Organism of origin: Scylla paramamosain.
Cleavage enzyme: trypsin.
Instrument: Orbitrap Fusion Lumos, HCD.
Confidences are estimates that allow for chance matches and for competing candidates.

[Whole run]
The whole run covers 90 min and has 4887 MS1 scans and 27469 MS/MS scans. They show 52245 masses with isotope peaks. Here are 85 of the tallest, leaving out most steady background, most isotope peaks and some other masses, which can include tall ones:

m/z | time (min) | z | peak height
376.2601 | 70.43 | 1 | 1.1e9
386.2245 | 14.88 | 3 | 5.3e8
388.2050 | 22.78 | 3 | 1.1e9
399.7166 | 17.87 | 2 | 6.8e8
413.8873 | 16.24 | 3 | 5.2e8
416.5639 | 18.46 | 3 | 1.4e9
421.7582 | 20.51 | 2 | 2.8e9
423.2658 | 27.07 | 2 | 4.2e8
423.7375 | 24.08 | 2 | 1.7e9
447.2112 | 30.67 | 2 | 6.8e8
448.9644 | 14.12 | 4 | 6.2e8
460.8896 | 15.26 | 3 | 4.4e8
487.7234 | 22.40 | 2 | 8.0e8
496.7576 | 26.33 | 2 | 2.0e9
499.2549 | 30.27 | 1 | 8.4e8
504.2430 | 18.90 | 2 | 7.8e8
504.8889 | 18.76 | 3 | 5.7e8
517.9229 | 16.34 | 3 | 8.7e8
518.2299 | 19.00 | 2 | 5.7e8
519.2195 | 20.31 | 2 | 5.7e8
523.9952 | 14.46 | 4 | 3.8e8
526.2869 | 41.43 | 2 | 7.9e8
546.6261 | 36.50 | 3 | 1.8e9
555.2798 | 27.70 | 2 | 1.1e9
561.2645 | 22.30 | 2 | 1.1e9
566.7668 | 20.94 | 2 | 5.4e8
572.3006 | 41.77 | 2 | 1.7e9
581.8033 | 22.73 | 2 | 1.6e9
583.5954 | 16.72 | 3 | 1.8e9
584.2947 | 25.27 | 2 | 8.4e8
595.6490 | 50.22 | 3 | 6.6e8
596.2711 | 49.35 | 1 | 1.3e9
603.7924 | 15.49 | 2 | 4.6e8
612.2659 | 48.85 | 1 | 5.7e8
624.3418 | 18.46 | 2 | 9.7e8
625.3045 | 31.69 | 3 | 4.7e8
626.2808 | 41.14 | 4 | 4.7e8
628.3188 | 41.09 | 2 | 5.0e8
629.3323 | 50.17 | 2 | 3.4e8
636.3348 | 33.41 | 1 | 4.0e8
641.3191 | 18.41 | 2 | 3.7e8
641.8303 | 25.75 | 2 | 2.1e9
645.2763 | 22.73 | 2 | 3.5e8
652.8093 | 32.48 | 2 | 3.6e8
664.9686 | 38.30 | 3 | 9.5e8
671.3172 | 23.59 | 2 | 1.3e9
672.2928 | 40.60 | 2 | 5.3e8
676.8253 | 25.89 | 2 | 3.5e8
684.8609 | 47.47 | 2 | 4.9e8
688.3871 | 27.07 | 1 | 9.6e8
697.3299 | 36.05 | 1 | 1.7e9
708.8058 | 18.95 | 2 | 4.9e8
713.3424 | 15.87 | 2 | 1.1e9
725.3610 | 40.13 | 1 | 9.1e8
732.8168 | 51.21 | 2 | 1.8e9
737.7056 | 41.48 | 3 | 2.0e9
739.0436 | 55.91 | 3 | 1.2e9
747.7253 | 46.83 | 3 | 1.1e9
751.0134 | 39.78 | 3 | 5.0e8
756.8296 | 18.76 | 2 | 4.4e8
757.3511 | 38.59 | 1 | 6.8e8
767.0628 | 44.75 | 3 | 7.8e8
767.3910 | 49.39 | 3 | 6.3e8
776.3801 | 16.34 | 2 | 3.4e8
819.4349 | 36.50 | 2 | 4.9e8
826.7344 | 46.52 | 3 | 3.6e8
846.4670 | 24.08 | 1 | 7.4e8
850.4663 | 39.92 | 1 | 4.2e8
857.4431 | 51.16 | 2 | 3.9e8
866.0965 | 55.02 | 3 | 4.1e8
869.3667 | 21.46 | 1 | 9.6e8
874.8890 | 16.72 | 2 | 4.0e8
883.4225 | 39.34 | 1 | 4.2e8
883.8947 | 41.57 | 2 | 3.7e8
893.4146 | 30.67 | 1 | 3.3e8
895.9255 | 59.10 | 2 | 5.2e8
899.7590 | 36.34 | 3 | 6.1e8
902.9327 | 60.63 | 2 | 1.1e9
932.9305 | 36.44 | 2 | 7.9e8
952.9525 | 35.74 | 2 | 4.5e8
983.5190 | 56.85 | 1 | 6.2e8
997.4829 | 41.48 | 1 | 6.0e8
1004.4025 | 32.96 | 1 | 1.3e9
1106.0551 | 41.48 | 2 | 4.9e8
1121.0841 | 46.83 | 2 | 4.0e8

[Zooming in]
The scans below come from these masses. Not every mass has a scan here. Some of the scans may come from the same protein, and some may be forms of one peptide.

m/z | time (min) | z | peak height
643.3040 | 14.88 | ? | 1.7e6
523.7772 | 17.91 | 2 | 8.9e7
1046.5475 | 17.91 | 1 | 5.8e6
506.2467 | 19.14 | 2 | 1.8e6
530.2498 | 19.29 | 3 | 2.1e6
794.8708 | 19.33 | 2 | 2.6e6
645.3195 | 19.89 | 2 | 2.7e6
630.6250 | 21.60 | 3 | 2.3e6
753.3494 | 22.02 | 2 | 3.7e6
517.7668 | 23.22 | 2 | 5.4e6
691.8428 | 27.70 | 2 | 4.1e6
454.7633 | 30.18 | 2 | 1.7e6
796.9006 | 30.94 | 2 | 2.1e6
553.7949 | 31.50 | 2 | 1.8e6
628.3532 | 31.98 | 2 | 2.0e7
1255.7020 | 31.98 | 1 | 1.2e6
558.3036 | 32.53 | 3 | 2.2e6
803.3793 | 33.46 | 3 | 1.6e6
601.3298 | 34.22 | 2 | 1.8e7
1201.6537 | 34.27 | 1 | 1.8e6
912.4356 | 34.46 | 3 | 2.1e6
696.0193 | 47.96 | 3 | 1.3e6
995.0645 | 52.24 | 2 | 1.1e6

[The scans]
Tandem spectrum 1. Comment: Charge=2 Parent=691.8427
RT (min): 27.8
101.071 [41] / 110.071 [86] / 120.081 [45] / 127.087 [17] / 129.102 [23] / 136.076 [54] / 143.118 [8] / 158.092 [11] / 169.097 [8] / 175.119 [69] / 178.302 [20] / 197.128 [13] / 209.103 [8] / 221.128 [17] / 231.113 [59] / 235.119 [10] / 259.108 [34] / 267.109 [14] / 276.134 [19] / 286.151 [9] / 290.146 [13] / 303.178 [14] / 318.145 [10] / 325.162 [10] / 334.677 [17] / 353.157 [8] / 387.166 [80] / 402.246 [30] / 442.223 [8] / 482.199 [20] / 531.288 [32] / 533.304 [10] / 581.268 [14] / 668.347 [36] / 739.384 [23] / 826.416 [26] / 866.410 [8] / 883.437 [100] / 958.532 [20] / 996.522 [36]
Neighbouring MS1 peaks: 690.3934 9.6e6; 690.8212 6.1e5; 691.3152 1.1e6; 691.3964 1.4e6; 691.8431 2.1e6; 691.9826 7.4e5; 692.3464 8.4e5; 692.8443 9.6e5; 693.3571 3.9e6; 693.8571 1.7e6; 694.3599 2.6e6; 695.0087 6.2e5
Assignment: [Gln->pyro-Glu]-QFQLGSAHEVQR, 0.99
Peaks accounted for: 101.071 [Q immonium]; 110.071 [H immonium]; 120.081 [F immonium]; 158.092 [y1-NH3]; 175.119 [y1]; 209.103 [int AH]; 231.113 [a2]; 259.108 [b2]; 267.109 [int HE]; 276.134 [int FQ]; 286.151 [y2-NH3]; 303.178 [y2]; 353.157 [int GSAH]; 387.166 [b3]; 402.246 [y3]; 442.223 [y8^2]; 531.288 [y4]; 668.347 [y5]; 739.384 [y6]; 826.416 [y7]; 866.410 [y8-NH3]; 883.437 [y8]; 996.522 [y9]

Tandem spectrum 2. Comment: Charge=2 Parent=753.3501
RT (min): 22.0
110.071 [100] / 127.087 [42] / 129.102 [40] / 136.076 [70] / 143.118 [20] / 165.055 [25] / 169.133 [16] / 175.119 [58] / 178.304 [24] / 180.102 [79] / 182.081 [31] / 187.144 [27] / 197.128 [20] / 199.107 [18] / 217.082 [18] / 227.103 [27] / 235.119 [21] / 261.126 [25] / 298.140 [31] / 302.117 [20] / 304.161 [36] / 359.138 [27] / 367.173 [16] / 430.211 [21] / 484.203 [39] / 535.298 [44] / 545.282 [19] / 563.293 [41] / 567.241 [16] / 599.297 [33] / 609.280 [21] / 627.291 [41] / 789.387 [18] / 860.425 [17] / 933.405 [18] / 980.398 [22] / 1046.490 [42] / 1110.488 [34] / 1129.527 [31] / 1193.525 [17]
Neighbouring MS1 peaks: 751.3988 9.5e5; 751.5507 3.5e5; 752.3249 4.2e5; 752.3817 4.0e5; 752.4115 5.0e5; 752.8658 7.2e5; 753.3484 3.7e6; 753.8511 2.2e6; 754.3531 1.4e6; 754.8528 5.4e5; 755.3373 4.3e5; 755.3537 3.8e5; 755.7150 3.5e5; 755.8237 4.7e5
Assignment: LM[Oxidation]QTHPEAADTIY, 0.80
Peaks accounted for: 110.071 [H immonium]; 136.076 [Y immonium]; 182.081 [y1]; 197.128 [b2-CH4SO]; 261.126 [b2]; 298.140 [int PEA]; 367.173 [int QTH]; 484.203 [int PEAAD]; 563.293 [b5-CH4SO]; 599.297 [a5]; 609.280 [b5-H2O]; 627.291 [b5]; 789.387 [b7-CH4SO]; 860.425 [b8-CH4SO]; 1046.490 [b10-CH4SO]; 1110.488 [b10]; 1193.525 [b11-H2O]

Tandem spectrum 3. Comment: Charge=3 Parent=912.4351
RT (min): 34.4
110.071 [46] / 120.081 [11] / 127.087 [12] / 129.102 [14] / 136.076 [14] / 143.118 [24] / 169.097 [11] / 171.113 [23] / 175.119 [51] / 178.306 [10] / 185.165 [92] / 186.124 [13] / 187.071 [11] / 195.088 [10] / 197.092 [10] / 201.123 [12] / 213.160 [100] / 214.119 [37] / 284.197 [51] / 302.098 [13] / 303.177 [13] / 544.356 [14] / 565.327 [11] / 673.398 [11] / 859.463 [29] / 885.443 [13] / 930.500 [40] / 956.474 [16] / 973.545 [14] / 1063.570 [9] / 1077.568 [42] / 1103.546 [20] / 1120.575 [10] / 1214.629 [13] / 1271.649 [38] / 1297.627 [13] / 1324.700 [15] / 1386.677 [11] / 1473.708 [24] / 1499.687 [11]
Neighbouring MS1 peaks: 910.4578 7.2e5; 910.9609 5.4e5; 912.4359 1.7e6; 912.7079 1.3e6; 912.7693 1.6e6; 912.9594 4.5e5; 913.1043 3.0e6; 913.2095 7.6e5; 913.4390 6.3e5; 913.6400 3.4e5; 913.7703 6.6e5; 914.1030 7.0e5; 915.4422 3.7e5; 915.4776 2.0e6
Assignment: unassigned

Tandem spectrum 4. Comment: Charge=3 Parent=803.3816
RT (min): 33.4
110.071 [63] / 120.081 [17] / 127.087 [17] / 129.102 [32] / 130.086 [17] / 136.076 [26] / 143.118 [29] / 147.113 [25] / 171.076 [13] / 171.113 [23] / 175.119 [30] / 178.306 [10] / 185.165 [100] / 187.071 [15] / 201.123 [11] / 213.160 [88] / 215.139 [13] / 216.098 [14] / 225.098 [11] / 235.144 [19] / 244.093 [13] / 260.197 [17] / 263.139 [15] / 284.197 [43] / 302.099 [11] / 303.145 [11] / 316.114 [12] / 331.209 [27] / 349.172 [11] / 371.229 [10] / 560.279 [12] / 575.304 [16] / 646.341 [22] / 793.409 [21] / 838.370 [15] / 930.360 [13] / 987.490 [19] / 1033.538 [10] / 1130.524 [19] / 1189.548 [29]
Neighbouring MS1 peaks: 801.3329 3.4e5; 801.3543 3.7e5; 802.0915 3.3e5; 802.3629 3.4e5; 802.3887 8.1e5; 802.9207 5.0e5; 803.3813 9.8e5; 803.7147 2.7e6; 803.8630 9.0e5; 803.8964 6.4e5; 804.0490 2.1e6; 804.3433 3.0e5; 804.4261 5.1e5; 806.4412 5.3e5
Assignment: IVAVTSSGEDM[Oxidation]ISDGHFAGEEIK, 0.90
Peaks accounted for: 110.071 [H immonium]; 120.081 [F immonium]; 129.102 [y1-H2O]; 130.086 [y1-NH3]; 143.118 [int VA-CO]; 147.113 [y1]; 171.113 [int VA]; 185.165 [a2]; 187.071 [int GE]; 201.123 [int VT]; 213.160 [b2]; 260.197 [y2]; 284.197 [b3]; 302.099 [int GED]; 316.114 [int GEE]; 371.229 [y3-H2O]; 575.304 [y5]; 646.341 [y6]; 793.409 [y7]; 838.370 [y15-H2O^2]; 987.490 [y9]; 1189.548 [y11]

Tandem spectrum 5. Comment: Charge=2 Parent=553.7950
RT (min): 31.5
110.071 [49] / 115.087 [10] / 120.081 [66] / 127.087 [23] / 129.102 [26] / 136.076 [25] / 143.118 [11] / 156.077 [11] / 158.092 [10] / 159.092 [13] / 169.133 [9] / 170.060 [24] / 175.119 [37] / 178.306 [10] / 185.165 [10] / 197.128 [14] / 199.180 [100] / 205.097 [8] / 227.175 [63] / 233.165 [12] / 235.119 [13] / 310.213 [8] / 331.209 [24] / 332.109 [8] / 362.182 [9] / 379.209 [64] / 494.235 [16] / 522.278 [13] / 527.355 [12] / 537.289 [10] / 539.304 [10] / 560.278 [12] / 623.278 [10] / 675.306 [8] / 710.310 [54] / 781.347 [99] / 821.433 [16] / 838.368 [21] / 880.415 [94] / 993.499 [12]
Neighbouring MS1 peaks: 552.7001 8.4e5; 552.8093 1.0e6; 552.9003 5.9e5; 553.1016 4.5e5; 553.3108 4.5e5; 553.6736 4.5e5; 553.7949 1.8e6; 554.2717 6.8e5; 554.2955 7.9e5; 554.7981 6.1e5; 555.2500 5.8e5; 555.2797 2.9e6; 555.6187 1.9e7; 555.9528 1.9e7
Assignment: LLVASEDFGR, 0.99
Peaks accounted for: 120.081 [F immonium]; 158.092 [y1-NH3]; 175.119 [y1]; 199.180 [a2]; 205.097 [int FG]; 227.175 [b2]; 332.109 [int SED]; 362.182 [y3-NH3]; 379.209 [y3]; 494.235 [y4]; 623.278 [y5]; 710.310 [y6]; 781.347 [y7]; 880.415 [y8]; 993.499 [y9]

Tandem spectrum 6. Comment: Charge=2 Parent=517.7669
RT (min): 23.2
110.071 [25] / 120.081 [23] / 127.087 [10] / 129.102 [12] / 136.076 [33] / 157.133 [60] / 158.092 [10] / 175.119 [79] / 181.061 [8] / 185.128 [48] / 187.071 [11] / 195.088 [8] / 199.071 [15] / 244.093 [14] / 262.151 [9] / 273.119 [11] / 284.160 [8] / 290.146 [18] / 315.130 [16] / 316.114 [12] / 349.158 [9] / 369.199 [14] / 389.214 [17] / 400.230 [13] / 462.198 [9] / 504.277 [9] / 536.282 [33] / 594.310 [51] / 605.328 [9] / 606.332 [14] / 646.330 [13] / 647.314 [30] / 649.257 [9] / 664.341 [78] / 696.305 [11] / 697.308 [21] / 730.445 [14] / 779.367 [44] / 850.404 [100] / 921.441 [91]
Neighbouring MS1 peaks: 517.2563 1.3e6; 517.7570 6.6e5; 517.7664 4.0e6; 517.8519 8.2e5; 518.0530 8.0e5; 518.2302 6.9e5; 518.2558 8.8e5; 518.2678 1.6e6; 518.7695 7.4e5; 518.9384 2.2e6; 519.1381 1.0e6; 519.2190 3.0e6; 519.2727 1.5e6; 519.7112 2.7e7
Assignment: IAADQFVDR, 0.99
Peaks accounted for: 120.081 [F immonium]; 157.133 [a2]; 158.092 [y1-NH3]; 175.119 [y1]; 185.128 [b2]; 187.071 [int AD]; 244.093 [int DQ]; 273.119 [y2-NH3]; 290.146 [y2]; 315.130 [int ADQ]; 389.214 [y3]; 462.198 [int ADQF]; 536.282 [y4]; 647.314 [y5-NH3]; 664.341 [y5]; 779.367 [y6]; 850.404 [y7]; 921.441 [y8]

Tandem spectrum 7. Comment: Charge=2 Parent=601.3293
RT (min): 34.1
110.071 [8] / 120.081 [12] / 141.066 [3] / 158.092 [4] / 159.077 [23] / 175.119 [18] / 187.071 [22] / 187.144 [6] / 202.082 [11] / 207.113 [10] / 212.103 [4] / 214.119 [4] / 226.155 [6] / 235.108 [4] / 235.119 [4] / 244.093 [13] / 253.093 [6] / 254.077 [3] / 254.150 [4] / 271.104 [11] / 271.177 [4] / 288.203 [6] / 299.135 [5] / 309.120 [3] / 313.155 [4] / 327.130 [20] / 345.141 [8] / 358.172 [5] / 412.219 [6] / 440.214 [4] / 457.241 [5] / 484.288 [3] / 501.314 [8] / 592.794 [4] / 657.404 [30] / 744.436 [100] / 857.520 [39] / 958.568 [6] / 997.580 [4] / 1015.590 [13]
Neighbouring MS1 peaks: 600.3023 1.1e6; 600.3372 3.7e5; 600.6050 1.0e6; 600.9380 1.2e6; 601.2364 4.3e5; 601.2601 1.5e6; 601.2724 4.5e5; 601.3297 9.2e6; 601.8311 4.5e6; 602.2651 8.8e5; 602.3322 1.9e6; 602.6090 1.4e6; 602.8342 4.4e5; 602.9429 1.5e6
Assignment: DAGTISGVNVLR, 0.99
Peaks accounted for: 158.092 [y1-NH3]; 159.077 [a2]; 175.119 [y1]; 187.071 [b2]; 214.119 [int VN]; 244.093 [b3]; 271.177 [y2-NH3]; 288.203 [y2]; 327.130 [b4-H2O]; 345.141 [b4]; 358.172 [int SGVN]; 440.214 [b5-H2O]; 484.288 [y4-NH3]; 501.314 [y4]; 657.404 [y6]; 744.436 [y7]; 857.520 [y8]; 958.568 [y9]; 997.580 [y10-H2O]; 1015.590 [y10]

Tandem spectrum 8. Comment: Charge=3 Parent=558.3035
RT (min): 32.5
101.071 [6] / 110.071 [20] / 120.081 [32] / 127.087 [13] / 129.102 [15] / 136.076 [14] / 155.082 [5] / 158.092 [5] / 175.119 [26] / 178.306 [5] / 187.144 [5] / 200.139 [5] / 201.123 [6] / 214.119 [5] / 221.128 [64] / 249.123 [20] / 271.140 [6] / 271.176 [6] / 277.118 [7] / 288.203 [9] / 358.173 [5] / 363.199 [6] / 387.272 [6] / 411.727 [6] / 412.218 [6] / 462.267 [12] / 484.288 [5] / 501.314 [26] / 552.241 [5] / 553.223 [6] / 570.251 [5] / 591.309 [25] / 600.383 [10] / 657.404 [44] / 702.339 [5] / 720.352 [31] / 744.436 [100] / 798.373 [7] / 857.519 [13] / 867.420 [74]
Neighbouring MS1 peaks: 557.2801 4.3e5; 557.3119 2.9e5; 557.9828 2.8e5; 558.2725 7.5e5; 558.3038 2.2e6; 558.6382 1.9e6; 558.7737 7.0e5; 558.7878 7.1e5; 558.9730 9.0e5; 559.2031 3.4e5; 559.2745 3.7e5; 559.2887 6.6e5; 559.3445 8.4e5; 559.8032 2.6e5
Against scan 7, the neutral mass is about 471.24 Da heavier. The peaks in common include that scan's y1, y2, y4, y6, y7 and y8.
Assignment: QATK[Carbamyl]DAGTISGVNVLR, 0.75; [Carbamyl]-QATKDAGTISGVNVLR, 0.05
Positional isomers that this scan does not fully resolve.
Peaks accounted for, taking the likeliest candidate: 101.071 [a1]; 158.092 [y1-NH3]; 175.119 [y1]; 201.123 [int IS]; 214.119 [int VN]; 271.140 [int GVN]; 271.176 [y2-NH3]; 288.203 [y2]; 358.173 [b7^2]; 387.272 [y3]; 484.288 [y4-NH3]; 501.314 [y4]; 570.251 [b5-NH3]; 600.383 [y5]; 657.404 [y6]; 744.436 [y7]; 798.373 [b8-H2O]; 857.519 [y8]

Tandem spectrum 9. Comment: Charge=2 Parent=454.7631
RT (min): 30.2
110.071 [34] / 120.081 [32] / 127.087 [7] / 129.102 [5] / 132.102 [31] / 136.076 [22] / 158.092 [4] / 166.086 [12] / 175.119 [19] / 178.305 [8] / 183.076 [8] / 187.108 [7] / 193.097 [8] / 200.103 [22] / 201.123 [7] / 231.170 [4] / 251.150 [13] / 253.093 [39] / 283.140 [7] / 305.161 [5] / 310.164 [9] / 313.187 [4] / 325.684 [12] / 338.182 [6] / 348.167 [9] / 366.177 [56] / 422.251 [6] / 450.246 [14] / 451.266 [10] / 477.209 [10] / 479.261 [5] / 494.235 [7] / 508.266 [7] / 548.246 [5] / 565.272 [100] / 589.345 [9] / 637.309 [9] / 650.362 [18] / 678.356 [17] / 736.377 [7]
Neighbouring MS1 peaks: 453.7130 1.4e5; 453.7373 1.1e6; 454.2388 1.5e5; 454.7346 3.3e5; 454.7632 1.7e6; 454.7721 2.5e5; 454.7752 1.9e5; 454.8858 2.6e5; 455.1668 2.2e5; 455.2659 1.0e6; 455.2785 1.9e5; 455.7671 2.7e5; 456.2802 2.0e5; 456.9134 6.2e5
Assignment: AQIHDIVL, 0.99
Peaks accounted for: 110.071 [H immonium]; 132.102 [y1]; 183.076 [b2-NH3]; 200.103 [b2]; 231.170 [y2]; 251.150 [int IH]; 253.093 [int HD]; 283.140 [b5^2]; 313.187 [b3]; 366.177 [int IHD]; 422.251 [a4]; 450.246 [b4]; 479.261 [int IHDI]; 494.235 [int QIHD]; 548.246 [b5-NH3]; 565.272 [b5]; 650.362 [a6]; 678.356 [b6]

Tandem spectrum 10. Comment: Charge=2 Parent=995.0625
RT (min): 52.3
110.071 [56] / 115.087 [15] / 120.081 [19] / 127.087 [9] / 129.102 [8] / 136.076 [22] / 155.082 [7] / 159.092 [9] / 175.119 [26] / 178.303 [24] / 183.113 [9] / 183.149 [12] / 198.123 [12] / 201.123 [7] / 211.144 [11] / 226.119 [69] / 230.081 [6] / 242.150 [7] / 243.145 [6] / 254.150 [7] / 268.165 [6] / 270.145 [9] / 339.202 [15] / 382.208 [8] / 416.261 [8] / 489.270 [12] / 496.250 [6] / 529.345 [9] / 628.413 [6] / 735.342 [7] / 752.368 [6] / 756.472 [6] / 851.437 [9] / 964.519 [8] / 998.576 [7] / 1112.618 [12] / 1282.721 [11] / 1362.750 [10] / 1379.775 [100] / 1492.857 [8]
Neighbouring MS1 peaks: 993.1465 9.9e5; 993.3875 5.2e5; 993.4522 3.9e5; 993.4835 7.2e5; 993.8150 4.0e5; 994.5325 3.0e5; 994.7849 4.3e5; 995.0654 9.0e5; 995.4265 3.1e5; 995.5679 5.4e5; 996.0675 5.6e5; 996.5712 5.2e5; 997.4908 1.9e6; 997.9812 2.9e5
Assignment: ASLPQLPGLNNQQVILQR, 0.99
Peaks accounted for: 175.119 [y1]; 254.150 [b3-H2O]; 268.165 [int LPG]; 339.202 [int LPQ]; 382.208 [int PGLN]; 416.261 [y3]; 496.250 [int PGLNN]; 529.345 [y4]; 628.413 [y5]; 756.472 [y6]; 998.576 [y8]; 1112.618 [y9]; 1282.721 [y11]; 1362.750 [y12-NH3]; 1379.775 [y12]; 1492.857 [y13]

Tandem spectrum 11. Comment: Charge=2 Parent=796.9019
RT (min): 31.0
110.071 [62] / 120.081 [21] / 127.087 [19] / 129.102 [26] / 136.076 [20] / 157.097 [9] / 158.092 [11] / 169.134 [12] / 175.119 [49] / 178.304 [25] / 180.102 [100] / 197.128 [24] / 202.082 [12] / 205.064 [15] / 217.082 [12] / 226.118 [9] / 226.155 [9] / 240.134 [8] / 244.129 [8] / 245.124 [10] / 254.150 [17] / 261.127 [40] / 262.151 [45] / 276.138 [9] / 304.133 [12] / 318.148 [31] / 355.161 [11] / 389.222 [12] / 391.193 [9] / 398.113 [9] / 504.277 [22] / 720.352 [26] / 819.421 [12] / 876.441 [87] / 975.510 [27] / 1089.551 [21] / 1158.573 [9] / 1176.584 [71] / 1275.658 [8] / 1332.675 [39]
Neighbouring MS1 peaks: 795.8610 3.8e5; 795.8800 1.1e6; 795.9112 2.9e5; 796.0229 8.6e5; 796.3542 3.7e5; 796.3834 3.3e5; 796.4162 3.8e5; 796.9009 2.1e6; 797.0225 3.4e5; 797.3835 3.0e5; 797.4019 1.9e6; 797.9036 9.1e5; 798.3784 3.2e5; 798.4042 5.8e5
Assignment: LM[Oxidation]GVSNVGVSEIESR, 0.99
Peaks accounted for: 129.102 [int GV-CO]; 157.097 [int GV]; 158.092 [y1-NH3]; 175.119 [y1]; 197.128 [b2-CH4SO]; 202.082 [int SN]; 205.064 [int M[Oxidation]G]; 217.082 [int SE]; 226.118 [int GVS-H2O]; 244.129 [int GVS]; 245.124 [y2-NH3]; 254.150 [b3-CH4SO]; 261.127 [b2]; 262.151 [y2]; 304.133 [int M[Oxidation]GV]; 318.148 [b3]; 391.193 [y3]; 504.277 [y4]; 720.352 [y6]; 819.421 [y7]; 876.441 [y8]; 975.510 [y9]; 1089.551 [y10]; 1158.573 [y11-H2O]; 1176.584 [y11]; 1275.658 [y12]; 1332.675 [y13]

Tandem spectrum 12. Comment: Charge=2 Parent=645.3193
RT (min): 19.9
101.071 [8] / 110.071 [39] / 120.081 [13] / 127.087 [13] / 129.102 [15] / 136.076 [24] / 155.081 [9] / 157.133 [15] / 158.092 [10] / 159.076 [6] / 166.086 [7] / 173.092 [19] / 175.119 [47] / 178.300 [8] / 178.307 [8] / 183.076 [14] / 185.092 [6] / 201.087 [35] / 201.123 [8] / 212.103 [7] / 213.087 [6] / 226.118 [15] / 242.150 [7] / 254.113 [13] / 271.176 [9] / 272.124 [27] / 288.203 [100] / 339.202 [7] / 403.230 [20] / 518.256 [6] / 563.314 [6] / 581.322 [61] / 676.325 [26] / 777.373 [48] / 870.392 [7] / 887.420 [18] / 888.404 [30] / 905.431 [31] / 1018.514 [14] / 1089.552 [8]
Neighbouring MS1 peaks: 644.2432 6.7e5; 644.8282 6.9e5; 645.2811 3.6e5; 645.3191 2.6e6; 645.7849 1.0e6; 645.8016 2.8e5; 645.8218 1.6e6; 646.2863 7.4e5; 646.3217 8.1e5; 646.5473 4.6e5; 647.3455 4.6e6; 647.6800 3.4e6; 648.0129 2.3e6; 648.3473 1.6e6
Assignment: EAAIQTGTDDLR, 0.99
Peaks accounted for: 101.071 [Q immonium]; 158.092 [y1-NH3]; 159.076 [int TG]; 173.092 [a2]; 175.119 [y1]; 183.076 [b2-H2O]; 201.087 [b2]; 242.150 [int IQ]; 254.113 [b3-H2O]; 271.176 [y2-NH3]; 272.124 [b3]; 288.203 [y2]; 403.230 [y3]; 518.256 [y4]; 676.325 [y6]; 777.373 [y7]; 888.404 [y8-NH3]; 905.431 [y8]; 1018.514 [y9]; 1089.552 [y10]

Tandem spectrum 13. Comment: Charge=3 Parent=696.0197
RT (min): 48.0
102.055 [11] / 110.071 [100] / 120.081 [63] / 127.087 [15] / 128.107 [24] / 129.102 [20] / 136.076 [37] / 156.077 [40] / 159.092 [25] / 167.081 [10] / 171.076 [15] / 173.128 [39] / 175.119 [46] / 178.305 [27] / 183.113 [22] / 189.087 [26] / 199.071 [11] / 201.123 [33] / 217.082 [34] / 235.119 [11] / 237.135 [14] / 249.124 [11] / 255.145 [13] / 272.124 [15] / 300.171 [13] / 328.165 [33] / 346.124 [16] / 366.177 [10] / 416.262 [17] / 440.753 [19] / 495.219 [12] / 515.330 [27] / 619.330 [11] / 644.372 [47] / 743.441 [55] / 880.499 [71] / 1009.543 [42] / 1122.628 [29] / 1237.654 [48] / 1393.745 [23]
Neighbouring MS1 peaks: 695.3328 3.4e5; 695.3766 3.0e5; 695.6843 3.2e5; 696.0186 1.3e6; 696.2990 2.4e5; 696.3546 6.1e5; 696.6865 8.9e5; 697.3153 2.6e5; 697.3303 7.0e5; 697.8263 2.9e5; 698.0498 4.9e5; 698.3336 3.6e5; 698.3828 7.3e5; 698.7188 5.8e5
Assignment: VTSEEFGVDLEHVEVLQR, 0.99
Peaks accounted for: 102.055 [E immonium]; 110.071 [H immonium]; 120.081 [F immonium]; 171.076 [int TS-H2O]; 173.128 [a2]; 175.119 [y1]; 183.113 [b2-H2O]; 189.087 [int TS]; 199.071 [int SE-H2O]; 201.123 [b2]; 217.082 [int SE]; 237.135 [int HV]; 272.124 [int GVD]; 346.124 [int SEE]; 366.177 [int EHV]; 416.262 [y3]; 440.753 [y7^2]; 495.219 [int DLEH]; 515.330 [y4]; 619.330 [y10^2]; 644.372 [y5]; 743.441 [y6]; 880.499 [y7]; 1009.543 [y8]; 1122.628 [y9]; 1237.654 [y10]; 1393.745 [y12]

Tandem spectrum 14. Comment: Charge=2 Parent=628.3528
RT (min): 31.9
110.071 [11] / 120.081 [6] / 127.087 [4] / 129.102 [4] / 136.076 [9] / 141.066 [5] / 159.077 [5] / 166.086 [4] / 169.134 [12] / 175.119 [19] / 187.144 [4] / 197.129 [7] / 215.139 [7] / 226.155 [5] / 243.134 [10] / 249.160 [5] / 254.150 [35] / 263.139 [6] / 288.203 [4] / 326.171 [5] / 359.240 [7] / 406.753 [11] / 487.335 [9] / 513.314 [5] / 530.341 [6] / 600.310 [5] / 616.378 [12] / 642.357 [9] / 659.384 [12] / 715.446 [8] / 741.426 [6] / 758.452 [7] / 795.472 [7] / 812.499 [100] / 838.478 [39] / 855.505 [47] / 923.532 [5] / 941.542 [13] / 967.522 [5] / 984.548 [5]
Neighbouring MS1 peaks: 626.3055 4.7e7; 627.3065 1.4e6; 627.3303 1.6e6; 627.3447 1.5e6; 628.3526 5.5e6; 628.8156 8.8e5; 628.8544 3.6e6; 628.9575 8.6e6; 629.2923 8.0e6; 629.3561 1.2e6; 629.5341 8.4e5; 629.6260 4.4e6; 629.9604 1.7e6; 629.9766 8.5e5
Assignment: GTLEPVEK[Carbamyl]ALR, 0.85
Peaks accounted for: 141.066 [b2-H2O]; 159.077 [b2]; 169.134 [int PV-CO]; 175.119 [y1]; 187.144 [int TL-CO]; 197.129 [int PV]; 215.139 [int TL]; 243.134 [int LE]; 254.150 [b3-H2O]; 288.203 [y2]; 326.171 [int EPV]; 359.240 [y3]; 513.314 [y4-NH3]; 530.341 [y4]; 642.357 [y5-NH3]; 659.384 [y5]; 741.426 [y6-NH3]; 758.452 [y6]; 838.478 [y7-NH3]; 855.505 [y7]; 967.522 [y8-NH3]; 984.548 [y8]

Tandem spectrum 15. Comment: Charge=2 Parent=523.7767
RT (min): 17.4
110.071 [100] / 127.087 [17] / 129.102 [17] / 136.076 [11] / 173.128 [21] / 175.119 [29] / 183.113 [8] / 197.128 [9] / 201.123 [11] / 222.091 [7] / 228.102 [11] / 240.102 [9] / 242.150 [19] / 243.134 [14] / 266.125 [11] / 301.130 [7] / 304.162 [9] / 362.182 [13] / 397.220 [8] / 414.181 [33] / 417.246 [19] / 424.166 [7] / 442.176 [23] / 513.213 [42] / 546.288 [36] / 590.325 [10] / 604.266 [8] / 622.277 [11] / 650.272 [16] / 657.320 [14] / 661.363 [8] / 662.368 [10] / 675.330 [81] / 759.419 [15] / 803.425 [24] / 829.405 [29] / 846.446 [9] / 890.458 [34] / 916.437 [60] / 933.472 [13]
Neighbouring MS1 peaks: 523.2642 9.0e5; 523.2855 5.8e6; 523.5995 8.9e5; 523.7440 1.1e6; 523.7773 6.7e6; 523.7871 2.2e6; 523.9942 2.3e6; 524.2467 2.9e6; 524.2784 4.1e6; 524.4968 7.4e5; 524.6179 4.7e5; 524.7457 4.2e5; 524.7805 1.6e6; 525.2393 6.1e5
Assignment: LSK[Carbamyl]EEIER, 0.90
Peaks accounted for: 173.128 [a2]; 175.119 [y1]; 183.113 [b2-H2O]; 201.123 [b2]; 243.134 [int EI]; 304.162 [y2]; 417.246 [y3]; 546.288 [y4]; 657.320 [y5-H2O]; 675.330 [y5]; 829.405 [y6-NH3]; 916.437 [y7-NH3]; 933.472 [y7]

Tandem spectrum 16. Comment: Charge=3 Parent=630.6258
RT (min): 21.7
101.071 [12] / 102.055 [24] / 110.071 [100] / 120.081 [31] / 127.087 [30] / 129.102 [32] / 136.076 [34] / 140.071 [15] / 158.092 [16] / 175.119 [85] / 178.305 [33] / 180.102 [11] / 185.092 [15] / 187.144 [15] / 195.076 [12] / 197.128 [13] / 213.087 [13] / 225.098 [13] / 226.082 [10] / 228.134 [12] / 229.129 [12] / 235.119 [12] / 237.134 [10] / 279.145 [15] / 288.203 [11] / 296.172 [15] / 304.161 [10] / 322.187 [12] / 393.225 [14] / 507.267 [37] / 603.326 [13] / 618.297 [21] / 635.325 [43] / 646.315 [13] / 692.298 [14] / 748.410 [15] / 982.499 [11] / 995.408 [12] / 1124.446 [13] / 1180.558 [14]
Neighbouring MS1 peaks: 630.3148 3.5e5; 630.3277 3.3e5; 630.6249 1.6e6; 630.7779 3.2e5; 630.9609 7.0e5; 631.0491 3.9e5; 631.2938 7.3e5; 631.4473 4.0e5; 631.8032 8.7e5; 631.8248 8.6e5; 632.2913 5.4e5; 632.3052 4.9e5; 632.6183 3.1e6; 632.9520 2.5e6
Assignment: ETENVHSSEEIQNAFR, 0.90
Peaks accounted for: 101.071 [Q immonium]; 102.055 [a1]; 110.071 [H immonium]; 120.081 [F immonium]; 158.092 [y1-NH3]; 175.119 [y1]; 213.087 [b2-H2O]; 225.098 [int HS]; 237.134 [int VH]; 322.187 [y2]; 393.225 [y3]; 507.267 [y4]; 618.297 [y5-NH3]; 635.325 [y5]; 692.298 [b12^2]; 748.410 [y6]; 995.408 [b9-H2O]; 1124.446 [b10-H2O]; 1180.558 [y10]

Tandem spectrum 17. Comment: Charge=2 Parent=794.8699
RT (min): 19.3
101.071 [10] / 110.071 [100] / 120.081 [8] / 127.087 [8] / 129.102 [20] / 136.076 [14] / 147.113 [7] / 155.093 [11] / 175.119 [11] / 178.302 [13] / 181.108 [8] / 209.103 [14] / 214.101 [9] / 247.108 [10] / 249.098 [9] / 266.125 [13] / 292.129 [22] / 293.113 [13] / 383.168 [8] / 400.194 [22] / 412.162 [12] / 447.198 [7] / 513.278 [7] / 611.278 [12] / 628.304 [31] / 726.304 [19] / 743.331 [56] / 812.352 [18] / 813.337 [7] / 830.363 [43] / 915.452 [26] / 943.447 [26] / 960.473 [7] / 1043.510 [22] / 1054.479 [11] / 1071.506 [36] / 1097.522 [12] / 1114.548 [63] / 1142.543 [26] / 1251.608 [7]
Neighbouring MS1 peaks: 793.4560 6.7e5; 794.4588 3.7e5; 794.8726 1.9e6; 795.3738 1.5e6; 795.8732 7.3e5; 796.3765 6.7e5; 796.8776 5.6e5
Assignment: RQDLDDSLQAHQY, 0.99
Peaks accounted for: 101.071 [Q immonium]; 110.071 [H immonium]; 136.076 [Y immonium]; 181.108 [int AH-CO]; 209.103 [int AH]; 266.125 [int HQ]; 292.129 [y2-H2O]; 293.113 [y2-NH3]; 383.168 [b3-NH3]; 400.194 [b3]; 447.198 [y3]; 513.278 [b4]; 611.278 [b5-NH3]; 628.304 [b5]; 726.304 [b6-NH3]; 743.331 [b6]; 812.352 [b7-H2O]; 813.337 [b7-NH3]; 830.363 [b7]; 915.452 [a8]; 943.447 [b8]; 1043.510 [a9]; 1054.479 [b9-NH3]; 1071.506 [b9]; 1114.548 [a10]; 1142.543 [b10]

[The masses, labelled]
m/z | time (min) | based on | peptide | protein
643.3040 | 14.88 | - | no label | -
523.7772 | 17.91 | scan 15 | LSK[Carbamyl]EEIER | Heat shock 70 kDa protein cognate 4 (A0AAW0SHK9)
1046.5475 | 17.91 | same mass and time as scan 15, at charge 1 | LSK[Carbamyl]EEIER | Heat shock 70 kDa protein cognate 4 (A0AAW0SHK9)
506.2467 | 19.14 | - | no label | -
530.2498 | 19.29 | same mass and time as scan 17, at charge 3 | RQDLDDSLQAHQY | Spectrin alpha chain (A0AAW0UPI8)
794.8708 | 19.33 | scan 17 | RQDLDDSLQAHQY | Spectrin alpha chain (A0AAW0UPI8)
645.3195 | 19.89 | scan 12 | EAAIQTGTDDLR | G-protein-signaling modulator 2 (A0AAW0TLV3)
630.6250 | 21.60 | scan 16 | ETENVHSSEEIQNAFR | Spectrin alpha chain (A0AAW0UPI8)
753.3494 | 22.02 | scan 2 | LM[Oxidation]QTHPEAADTIY (uncertain) | Spectrin alpha chain (A0AAW0UPI8), if the peptide is right
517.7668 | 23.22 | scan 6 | IAADQFVDR | Spectrin alpha chain (A0AAW0UPI8)
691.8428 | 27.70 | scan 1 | [Gln->pyro-Glu]-QFQLGSAHEVQR | Spectrin alpha chain (A0AAW0UPI8)
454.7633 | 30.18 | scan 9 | AQIHDIVL | Heat shock 70 kDa protein cognate 4 (A0AAW0SHK9)
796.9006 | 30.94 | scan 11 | LM[Oxidation]GVSNVGVSEIESR | Spectrin alpha chain (A0AAW0UPI8)
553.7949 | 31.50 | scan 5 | LLVASEDFGR | Spectrin alpha chain (A0AAW0UPI8)
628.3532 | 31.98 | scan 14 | GTLEPVEK[Carbamyl]ALR | Heat shock 70 kDa protein cognate 4 (A0AAW0SHK9)
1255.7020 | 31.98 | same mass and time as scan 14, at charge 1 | GTLEPVEK[Carbamyl]ALR | Heat shock 70 kDa protein cognate 4 (A0AAW0SHK9)
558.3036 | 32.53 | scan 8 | QATK[Carbamyl]DAGTISGVNVLR (site uncertain) | Heat shock 70 kDa protein cognate 4 (A0AAW0SHK9)
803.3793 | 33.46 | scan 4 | IVAVTSSGEDM[Oxidation]ISDGHFAGEEIK | Spectrin alpha chain (A0AAW0UPI8)
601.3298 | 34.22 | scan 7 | DAGTISGVNVLR | Heat shock 70 kDa protein cognate 4 (A0AAW0SHK9)
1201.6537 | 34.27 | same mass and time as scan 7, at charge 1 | DAGTISGVNVLR | Heat shock 70 kDa protein cognate 4 (A0AAW0SHK9)
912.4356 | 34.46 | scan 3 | no label | -
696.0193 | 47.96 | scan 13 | VTSEEFGVDLEHVEVLQR | Spectrin alpha chain (A0AAW0UPI8)
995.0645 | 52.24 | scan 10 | ASLPQLPGLNNQQVILQR | G-protein-signaling modulator 2 (A0AAW0TLV3)

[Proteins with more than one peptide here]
- Scans 1, 4, 5, 6, 11, 13, 16 and 17: 8 peptides of Spectrin alpha chain (O3P69_001268, A0AAW0UPI8). These scans cover residues 176-193, 743-751, 844-866, 887-899, 1174-1185, 1733-1742, 1778-1792 and 2355-2370 of its 2429 residues. Scan 2 may belong here too.
- Scans 7, 8, 9, 14 and 15: 5 peptides of Heat shock 70 kDa protein cognate 4 (O3P69_009666, A0AAW0SHK9). These scans cover residues 195-210, 351-361, 368-375 and 549-556 of its 689 residues.
- Scans 10 and 12: 2 peptides of G-protein-signaling modulator 2 (O3P69_018260, A0AAW0TLV3). These scans cover residues 30-41 and 547-564 of its 683 residues.